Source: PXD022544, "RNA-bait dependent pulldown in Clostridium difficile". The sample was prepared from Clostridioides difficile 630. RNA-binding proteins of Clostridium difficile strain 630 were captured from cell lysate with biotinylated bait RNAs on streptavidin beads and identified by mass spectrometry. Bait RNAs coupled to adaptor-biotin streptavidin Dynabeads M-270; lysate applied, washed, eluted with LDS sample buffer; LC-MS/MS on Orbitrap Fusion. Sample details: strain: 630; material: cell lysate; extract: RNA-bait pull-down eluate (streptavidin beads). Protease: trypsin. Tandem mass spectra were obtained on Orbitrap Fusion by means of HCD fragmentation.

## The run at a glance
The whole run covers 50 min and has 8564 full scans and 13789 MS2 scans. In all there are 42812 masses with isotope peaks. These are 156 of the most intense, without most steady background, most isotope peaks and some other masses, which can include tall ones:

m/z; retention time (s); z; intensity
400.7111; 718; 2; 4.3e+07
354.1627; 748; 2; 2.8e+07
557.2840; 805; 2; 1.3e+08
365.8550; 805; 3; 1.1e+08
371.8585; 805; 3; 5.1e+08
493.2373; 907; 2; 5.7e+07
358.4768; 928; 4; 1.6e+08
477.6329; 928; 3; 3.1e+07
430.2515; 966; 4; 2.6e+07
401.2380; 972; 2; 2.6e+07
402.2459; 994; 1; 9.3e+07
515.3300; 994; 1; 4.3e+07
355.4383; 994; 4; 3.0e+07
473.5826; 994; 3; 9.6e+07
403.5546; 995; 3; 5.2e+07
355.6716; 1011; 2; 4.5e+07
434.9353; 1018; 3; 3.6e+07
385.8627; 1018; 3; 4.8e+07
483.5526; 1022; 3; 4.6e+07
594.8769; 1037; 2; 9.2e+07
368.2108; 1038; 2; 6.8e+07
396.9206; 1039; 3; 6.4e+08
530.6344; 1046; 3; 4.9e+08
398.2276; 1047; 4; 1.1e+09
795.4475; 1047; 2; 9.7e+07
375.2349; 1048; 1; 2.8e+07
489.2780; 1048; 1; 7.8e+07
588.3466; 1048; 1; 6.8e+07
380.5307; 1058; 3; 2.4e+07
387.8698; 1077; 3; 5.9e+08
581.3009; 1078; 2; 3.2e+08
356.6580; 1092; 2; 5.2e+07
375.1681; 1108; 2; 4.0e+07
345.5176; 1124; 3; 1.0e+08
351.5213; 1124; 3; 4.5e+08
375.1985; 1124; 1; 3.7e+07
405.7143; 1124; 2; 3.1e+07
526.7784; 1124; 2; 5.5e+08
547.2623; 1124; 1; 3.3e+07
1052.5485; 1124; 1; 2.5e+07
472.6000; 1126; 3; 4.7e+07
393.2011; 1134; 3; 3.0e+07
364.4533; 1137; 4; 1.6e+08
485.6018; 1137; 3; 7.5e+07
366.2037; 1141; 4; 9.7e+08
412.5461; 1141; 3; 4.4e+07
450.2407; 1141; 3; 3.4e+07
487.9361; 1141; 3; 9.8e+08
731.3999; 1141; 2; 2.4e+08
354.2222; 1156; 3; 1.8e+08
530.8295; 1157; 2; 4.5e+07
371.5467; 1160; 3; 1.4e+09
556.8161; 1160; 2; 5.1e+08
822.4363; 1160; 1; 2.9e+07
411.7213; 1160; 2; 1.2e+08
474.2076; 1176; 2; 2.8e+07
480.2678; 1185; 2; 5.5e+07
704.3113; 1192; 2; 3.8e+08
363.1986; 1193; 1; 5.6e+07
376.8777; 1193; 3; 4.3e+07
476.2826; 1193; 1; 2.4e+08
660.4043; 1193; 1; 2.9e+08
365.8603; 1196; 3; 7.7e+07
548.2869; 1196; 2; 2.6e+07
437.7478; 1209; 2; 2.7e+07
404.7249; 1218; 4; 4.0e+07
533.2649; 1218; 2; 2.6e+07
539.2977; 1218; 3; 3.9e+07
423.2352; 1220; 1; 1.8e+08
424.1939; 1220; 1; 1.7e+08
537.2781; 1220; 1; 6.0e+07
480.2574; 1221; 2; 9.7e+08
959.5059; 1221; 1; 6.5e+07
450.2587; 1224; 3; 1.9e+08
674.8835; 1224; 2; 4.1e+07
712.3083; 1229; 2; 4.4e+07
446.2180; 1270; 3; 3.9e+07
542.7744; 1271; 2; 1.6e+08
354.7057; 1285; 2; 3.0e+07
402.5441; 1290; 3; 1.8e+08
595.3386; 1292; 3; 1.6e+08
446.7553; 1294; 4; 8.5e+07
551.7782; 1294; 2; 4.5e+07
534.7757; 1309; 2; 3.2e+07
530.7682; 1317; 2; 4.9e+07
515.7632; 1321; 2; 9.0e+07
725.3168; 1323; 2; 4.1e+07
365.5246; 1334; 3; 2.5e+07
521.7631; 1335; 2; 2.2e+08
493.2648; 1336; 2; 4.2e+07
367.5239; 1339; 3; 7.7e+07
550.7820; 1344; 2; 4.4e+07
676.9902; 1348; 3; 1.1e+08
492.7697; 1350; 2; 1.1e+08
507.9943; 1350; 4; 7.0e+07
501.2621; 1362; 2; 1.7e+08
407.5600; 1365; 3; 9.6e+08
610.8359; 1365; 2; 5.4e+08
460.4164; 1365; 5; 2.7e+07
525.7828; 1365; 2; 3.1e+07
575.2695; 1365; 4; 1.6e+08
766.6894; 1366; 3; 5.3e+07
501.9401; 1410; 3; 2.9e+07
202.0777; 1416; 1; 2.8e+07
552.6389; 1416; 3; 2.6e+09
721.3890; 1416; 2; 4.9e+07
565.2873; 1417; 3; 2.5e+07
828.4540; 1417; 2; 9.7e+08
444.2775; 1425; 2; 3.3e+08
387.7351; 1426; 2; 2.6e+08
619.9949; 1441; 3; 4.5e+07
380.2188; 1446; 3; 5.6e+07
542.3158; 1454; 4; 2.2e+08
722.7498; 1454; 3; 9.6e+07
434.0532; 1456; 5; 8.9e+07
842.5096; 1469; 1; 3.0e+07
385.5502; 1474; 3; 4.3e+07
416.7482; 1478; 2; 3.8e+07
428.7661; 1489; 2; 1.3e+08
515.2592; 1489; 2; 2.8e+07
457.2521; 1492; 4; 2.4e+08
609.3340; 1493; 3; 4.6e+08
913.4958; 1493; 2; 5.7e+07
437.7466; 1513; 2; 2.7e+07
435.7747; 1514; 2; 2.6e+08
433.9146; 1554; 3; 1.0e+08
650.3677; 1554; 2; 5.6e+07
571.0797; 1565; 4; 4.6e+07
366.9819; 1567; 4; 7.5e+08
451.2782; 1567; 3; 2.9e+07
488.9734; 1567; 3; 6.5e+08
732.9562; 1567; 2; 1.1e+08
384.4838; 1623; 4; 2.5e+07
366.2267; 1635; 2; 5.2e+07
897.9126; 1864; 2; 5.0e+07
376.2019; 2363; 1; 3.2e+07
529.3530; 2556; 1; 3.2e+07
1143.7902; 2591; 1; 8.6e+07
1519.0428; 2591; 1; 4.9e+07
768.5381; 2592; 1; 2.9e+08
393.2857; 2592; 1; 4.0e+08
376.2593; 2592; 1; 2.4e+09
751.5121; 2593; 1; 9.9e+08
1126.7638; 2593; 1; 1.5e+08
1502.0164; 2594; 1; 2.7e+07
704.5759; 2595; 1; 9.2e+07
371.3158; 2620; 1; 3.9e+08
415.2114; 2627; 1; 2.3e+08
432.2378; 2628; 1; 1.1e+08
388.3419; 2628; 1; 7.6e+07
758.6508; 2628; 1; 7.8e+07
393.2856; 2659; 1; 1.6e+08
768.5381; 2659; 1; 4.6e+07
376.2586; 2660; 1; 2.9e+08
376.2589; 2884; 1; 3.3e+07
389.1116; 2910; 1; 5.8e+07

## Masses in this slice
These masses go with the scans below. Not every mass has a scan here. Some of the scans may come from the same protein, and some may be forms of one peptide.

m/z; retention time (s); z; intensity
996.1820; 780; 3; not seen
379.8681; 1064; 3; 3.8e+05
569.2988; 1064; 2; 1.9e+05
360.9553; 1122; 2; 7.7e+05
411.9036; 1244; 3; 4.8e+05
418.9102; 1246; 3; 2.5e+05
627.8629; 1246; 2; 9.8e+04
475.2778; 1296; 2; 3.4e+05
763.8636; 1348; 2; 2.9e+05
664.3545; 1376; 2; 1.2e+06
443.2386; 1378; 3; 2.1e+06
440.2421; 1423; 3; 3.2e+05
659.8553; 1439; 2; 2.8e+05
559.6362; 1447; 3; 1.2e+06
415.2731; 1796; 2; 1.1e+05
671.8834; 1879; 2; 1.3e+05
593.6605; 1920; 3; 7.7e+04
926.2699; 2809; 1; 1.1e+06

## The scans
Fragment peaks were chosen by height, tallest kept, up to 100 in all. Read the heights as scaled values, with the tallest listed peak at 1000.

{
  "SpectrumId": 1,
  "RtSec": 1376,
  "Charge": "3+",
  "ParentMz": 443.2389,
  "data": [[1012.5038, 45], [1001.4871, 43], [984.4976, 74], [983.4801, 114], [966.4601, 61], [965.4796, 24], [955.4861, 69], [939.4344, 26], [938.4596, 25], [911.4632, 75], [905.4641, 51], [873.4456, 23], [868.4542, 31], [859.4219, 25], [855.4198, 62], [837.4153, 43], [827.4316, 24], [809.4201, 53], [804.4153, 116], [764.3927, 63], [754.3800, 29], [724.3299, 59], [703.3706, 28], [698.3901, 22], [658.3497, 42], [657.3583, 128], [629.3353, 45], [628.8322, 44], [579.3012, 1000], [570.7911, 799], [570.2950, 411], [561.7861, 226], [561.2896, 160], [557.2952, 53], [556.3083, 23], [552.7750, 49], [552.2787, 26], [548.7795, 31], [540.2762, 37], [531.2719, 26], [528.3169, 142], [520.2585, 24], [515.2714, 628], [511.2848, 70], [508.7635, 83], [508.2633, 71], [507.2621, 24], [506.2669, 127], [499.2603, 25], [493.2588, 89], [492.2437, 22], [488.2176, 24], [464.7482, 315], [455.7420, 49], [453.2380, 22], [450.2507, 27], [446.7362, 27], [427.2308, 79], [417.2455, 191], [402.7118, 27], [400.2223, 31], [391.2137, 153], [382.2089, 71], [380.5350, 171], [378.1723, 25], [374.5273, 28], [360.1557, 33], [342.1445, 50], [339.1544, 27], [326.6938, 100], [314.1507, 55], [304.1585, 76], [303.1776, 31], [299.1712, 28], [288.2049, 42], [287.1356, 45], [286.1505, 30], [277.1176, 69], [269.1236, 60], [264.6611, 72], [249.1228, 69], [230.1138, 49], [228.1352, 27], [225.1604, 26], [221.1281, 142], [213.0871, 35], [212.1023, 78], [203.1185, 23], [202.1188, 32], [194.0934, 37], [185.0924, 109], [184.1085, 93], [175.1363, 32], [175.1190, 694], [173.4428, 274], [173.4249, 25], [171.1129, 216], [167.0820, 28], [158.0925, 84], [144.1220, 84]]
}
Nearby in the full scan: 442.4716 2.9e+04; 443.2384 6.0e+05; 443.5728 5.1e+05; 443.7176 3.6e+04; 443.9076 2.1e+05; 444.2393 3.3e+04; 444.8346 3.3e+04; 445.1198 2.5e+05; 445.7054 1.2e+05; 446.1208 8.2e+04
ID: no confident match

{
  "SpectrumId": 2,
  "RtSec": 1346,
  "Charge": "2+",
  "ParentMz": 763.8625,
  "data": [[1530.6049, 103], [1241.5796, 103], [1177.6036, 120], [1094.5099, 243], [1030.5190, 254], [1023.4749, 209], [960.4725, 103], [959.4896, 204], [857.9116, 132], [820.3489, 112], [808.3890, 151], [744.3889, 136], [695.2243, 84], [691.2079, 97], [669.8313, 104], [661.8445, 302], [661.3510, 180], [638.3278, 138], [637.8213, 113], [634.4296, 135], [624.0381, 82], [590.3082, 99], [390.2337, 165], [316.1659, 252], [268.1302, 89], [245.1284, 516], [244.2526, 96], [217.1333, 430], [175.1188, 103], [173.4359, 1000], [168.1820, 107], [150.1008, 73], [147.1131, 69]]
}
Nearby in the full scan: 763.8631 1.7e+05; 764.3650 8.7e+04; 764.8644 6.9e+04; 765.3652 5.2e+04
ID: STPFASQM[+15.9949]AAETAAK
Certainty: very strong, 99%
Runners-up: -
Source protein: Small ribosomal subunit protein uS11 (rpsK, Q18CI7)
Peak assignments:
- y1, 147.11
- b3-H2O, 268.13
- internal-PFA, 316.17
- y4, 390.23
- y6, 590.31
- y7, 661.35
- y8-CH4SO, 744.39
- y8, 808.39
- y10, 1023.47
- y11-CH4SO, 1030.52
- y11, 1094.51
- y12, 1241.58

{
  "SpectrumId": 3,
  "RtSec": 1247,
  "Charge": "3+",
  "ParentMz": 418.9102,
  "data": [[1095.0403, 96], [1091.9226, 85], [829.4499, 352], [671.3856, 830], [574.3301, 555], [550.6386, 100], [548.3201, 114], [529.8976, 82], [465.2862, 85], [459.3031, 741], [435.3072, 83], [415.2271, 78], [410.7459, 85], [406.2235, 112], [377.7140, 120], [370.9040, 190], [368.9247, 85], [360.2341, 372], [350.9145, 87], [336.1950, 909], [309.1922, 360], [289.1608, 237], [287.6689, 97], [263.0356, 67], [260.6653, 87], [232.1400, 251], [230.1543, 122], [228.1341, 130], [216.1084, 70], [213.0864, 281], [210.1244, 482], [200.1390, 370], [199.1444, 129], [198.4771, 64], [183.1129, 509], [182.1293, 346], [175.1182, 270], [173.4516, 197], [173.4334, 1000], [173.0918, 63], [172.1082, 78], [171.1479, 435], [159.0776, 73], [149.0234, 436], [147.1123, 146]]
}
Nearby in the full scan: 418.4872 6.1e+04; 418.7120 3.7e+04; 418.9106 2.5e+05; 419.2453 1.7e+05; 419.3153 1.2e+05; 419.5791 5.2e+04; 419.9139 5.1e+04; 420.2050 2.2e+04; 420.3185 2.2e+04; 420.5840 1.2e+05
ID: QVVVGTPDVKGR
Certainty: very strong, 99%
Runners-up: -
Source protein: ATP-dependent zinc metalloprotease FtsH (ftsH2, Q181G0)
Peak assignments:
- internal-GT, 159.08
- internal-VV-CO, 171.15
- y3-NH3 2+, 172.11
- y1, 175.12
- internal-VV, 199.14
- a2, 200.14
- b2-H2O, 210.12
- internal-PD, 213.09
- b2, 228.13
- y4 2+, 230.15
- y2, 232.14
- y5 2+, 287.67
- b3-H2O, 309.19
- y6 2+, 336.20
- y3, 360.23
- y7-H2O 2+, 377.71
- y8-H2O 2+, 406.22
- y8 2+, 415.23
- y4, 459.30
- b5-H2O, 465.29
- y5, 574.33
- y6, 671.39
- y8, 829.45

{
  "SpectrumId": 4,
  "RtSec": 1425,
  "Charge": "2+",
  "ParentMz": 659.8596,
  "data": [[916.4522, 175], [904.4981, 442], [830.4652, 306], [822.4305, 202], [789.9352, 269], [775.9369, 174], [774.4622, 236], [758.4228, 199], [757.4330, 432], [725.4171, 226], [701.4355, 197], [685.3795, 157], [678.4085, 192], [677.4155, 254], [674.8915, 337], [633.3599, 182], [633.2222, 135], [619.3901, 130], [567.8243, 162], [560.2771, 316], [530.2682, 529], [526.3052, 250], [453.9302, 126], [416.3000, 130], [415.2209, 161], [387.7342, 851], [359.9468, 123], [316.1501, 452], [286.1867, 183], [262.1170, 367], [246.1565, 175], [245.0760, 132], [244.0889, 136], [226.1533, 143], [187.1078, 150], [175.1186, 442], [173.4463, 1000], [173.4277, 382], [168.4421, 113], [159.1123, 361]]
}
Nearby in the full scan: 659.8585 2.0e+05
ID: SVEVFVKGPGSGR
Certainty: very strong, 99%
Runners-up: -
Source protein: Small ribosomal subunit protein uS11 (rpsK, Q18CI7)
Peak assignments:
- a2, 159.11
- y1, 175.12
- b2, 187.11
- b3, 316.15
- b4, 415.22
- y6, 530.27
- y8, 757.43
- y9, 904.50

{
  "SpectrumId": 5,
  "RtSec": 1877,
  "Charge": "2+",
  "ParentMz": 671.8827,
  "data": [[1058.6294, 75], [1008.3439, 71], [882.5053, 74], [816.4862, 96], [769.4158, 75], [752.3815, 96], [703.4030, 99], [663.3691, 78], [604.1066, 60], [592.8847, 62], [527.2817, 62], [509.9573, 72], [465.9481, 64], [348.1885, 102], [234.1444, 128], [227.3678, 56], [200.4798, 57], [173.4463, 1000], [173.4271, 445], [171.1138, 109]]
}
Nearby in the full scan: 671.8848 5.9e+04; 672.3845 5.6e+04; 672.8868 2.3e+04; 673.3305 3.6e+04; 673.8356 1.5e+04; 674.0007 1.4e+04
ID: no confident match

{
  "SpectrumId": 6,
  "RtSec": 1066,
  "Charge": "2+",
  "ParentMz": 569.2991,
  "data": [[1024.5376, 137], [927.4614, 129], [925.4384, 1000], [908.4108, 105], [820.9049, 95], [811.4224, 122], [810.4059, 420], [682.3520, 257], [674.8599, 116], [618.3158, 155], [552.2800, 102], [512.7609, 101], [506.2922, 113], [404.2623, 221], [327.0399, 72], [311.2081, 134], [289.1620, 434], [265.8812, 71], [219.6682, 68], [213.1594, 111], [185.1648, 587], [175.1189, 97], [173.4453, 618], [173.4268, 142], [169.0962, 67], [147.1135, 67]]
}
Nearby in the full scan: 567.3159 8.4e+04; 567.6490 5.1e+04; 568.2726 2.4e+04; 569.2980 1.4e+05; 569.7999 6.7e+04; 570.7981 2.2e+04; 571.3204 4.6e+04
ID: IVDGAYDKTR
Certainty: very strong, 99%
Runners-up: -
Source protein: ATP-dependent zinc metalloprotease FtsH (ftsH2, Q181G0)
Peak assignments:
- y1, 175.12
- a2, 185.16
- b2, 213.16
- y3, 404.26
- y9 2+, 512.76
- y5, 682.35
- y7, 810.41
- y8-NH3, 908.41
- y8, 925.44

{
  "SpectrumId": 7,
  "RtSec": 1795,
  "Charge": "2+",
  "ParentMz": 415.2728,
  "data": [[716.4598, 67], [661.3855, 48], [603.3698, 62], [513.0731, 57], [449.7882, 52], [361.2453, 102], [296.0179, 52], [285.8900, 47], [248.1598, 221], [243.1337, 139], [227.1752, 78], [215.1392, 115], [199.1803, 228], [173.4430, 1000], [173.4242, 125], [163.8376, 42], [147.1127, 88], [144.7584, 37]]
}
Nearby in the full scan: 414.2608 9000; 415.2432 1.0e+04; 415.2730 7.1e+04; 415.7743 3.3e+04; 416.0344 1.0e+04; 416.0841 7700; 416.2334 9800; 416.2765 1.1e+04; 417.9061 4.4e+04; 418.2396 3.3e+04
ID: LLEILTK
Certainty: very strong, 99%
Runners-up: -
Source protein: Iron-only hydrogenase,electron-transferring subunit HymB-like (CD630_34060, Q180Q4)
Peak assignments:
- y1, 147.11
- a2, 199.18
- b2, 227.18
- y2, 248.16
- y3, 361.25
- y5, 603.37
- y6, 716.46

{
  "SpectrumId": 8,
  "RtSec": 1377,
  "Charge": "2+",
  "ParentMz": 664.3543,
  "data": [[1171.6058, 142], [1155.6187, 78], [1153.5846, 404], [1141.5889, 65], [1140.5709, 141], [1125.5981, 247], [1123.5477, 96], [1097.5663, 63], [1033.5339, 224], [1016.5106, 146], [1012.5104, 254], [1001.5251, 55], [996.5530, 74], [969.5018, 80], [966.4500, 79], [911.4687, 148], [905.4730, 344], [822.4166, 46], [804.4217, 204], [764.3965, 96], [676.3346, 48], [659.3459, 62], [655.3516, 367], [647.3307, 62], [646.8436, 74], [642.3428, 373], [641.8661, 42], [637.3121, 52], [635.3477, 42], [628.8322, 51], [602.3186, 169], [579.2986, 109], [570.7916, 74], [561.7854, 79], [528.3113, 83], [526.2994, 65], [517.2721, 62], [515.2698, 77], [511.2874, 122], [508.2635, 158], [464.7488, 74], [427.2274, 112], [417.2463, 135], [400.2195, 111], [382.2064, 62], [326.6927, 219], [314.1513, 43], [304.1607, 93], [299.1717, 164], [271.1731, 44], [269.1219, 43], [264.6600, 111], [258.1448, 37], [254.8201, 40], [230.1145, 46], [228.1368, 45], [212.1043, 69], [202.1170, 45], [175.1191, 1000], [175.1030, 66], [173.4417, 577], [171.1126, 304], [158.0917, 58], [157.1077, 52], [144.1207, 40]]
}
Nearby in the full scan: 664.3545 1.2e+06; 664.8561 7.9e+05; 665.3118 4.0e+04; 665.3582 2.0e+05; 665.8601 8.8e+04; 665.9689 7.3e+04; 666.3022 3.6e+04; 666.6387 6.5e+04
ID: none found

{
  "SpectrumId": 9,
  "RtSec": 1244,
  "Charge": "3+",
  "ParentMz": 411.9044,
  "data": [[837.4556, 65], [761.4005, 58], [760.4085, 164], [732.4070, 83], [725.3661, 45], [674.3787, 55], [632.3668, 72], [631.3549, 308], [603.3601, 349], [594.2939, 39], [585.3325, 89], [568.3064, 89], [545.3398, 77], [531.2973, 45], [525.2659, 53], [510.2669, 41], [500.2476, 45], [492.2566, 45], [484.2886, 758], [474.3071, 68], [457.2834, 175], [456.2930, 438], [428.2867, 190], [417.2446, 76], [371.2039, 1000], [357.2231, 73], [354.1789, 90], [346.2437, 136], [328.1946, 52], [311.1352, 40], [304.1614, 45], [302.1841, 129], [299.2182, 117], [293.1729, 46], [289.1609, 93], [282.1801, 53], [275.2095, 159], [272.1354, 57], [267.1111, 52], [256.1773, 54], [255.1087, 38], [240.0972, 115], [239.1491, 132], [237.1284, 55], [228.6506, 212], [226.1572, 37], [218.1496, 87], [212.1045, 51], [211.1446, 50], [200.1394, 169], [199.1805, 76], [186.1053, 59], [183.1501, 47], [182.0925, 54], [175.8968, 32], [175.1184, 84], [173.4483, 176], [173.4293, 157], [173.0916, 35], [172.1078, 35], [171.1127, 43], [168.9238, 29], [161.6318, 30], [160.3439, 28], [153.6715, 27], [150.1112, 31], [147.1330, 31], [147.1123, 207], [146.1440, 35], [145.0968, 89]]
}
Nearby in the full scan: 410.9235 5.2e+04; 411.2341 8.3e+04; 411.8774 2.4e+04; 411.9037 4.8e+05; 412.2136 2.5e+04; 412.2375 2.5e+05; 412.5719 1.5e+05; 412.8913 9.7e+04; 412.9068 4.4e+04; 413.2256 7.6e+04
ID: VRDLFEQAKK
Certainty: very strong, 99%
Runners-up: -
Source protein: ATP-dependent zinc metalloprotease FtsH (ftsH2, Q181G0)
Peak assignments:
- y1, 147.11
- b3 2+, 186.11
- internal-AK, 200.14
- b2-NH3, 239.15
- b2, 256.18
- internal-RD, 272.14
- y2, 275.21
- y5-H2O 2+, 293.17
- y3, 346.24
- b3-NH3, 354.18
- b3, 371.20
- y4-H2O, 456.29
- y4-NH3, 457.28
- y4, 474.31
- b4, 484.29
- y5-H2O, 585.33
- a5, 603.36
- b5, 631.35
- y6-H2O, 732.41
- b6, 760.41

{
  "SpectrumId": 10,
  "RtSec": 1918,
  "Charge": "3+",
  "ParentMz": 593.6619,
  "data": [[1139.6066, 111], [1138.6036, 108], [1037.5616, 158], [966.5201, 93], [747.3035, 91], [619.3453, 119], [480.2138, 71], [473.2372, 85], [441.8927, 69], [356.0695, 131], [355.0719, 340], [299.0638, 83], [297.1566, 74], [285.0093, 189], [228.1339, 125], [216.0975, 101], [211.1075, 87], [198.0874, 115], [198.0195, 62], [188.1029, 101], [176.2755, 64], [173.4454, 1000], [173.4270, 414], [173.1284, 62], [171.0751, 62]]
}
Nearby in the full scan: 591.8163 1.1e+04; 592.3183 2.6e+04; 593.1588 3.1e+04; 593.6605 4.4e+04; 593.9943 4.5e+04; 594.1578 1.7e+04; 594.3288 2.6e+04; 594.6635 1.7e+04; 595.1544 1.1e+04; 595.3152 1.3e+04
ID: NTVLNVTASFLKQESK
Certainty: strong, 90%
Runners-up: -
Source protein: Sporulation protein (CD630_27170, Q183F0)
Peak assignments:
- a2, 188.10
- b2-H2O, 198.09
- b2, 216.10
- b3-H2O, 297.16
- y4-H2O, 473.24
- y5, 619.35
- y8, 966.52
- y9, 1037.56
- y10, 1138.60
- y10 M+1, 1139.61

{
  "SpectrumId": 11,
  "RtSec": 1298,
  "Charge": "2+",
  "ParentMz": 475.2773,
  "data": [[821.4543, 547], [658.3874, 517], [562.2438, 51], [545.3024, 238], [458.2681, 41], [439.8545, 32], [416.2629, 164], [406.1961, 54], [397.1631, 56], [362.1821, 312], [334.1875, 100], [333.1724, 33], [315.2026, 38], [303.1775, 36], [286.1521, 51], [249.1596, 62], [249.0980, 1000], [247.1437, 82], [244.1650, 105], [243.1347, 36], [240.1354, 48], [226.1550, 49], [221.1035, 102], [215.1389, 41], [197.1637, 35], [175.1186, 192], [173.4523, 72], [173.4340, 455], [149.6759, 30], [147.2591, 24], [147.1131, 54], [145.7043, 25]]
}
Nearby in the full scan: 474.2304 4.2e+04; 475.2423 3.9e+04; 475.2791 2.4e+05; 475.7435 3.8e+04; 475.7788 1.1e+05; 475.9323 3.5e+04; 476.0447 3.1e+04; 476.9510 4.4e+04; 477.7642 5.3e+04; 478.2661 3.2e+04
ID: KYIELGAR
Certainty: very strong, 99%
Runners-up: -
Source protein: ATP-dependent zinc metalloprotease FtsH (ftsH2, Q181G0)
Peak assignments:
- y1, 175.12
- y3-NH3, 286.15
- y3, 303.18
- internal-YIE, 406.20
- y4, 416.26
- y5, 545.30
- y6, 658.39
- y7, 821.45

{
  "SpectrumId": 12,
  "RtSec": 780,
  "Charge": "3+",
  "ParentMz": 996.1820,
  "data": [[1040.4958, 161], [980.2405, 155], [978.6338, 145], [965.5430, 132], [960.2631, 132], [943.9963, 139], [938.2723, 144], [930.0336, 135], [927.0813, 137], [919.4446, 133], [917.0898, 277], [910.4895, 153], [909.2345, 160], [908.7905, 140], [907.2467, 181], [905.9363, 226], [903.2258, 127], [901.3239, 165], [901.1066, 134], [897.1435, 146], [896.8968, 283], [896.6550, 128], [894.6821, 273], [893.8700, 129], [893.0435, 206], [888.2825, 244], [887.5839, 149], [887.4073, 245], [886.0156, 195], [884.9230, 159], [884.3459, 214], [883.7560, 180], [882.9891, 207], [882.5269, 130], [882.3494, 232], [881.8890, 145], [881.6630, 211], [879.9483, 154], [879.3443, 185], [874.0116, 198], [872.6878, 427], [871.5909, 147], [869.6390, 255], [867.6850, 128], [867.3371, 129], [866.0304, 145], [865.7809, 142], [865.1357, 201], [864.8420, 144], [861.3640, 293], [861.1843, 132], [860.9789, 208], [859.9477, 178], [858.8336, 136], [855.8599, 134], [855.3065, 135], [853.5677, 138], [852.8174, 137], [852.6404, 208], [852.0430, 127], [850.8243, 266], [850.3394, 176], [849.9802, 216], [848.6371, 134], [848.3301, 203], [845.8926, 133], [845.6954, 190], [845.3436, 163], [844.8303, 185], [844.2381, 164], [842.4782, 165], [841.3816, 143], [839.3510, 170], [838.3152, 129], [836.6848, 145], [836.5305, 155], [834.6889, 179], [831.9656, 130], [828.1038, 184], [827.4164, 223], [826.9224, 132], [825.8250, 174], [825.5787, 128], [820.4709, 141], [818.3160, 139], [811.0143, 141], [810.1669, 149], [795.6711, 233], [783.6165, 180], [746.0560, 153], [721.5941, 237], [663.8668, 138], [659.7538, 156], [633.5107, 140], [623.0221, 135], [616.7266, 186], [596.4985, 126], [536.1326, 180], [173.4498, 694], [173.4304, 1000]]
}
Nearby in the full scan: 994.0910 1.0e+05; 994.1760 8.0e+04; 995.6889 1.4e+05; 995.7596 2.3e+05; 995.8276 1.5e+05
ID: no peptide assigned

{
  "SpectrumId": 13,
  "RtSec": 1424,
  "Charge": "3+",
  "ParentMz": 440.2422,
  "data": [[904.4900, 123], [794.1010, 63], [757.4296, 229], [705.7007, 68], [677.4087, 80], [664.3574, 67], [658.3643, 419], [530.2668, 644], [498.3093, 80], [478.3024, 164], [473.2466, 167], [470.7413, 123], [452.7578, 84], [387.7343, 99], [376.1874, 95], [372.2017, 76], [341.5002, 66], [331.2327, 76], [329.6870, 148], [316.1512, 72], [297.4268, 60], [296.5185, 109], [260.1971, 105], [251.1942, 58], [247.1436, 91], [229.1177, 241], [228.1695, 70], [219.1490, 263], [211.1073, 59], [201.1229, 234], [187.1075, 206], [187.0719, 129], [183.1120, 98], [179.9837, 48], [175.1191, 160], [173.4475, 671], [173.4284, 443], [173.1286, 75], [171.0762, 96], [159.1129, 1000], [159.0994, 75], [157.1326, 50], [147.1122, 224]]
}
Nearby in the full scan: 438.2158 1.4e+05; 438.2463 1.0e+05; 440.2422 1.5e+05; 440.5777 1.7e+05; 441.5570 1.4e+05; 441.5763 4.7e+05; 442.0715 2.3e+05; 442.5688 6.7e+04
The same neutral mass as scan 4, at another charge and at about the same time. Recurring here: that scan's b2, b3, y1, y6, y8 and y9.
ID: SVEVFVKGPGSGR
Certainty: very strong, 99%
Runners-up: -
Source protein: Small ribosomal subunit protein uS11 (rpsK, Q18CI7)
Peak assignments:
- a2, 159.11
- y1, 175.12
- b2, 187.11
- internal-VE-CO, 201.12
- internal-VE-H2O, 211.11
- internal-VF-CO, 219.15
- internal-VK, 228.17
- internal-VE, 229.12
- internal-VF, 247.14
- b3, 316.15
- y7 2+, 329.69
- y4, 376.19
- y9 2+, 452.76
- y5, 473.25
- y6, 530.27
- y7, 658.36
- y8, 757.43
- y9, 904.49

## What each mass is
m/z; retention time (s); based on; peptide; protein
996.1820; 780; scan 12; no label; -
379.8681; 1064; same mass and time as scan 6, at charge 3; IVDGAYDKTR; ftsH2
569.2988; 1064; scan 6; IVDGAYDKTR; ftsH2
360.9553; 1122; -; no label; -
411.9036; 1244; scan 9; VRDLFEQAKK; ftsH2
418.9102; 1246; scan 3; QVVVGTPDVKGR; ftsH2
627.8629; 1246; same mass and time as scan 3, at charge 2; QVVVGTPDVKGR; ftsH2
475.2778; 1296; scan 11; KYIELGAR; ftsH2
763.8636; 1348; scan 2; STPFASQM[+15.9949]AAETAAK; rpsK
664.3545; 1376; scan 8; no label; -
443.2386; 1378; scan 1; no label; -
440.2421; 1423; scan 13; SVEVFVKGPGSGR; rpsK
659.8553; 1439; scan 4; SVEVFVKGPGSGR; rpsK
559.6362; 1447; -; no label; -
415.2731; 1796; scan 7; LLEILTK; Iron-only hydrogenase,electron-transferring subunit HymB-like (Q180Q4)
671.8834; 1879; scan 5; no label; -
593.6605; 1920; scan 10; NTVLNVTASFLKQESK; Sporulation protein (Q183F0)
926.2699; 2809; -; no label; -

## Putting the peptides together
- Scans 2, 4 and 13: 2 peptides of Small ribosomal subunit protein uS11 (rpsK, Q18CI7). These scans cover residues 61-75 and 84-96 of its 132 residues.
- Scans 3, 6, 9 and 11: 4 peptides of ATP-dependent zinc metalloprotease FtsH (ftsH2, Q181G0). These scans cover residues 195-202, 252-261, 335-346 and 568-577 of its 664 residues.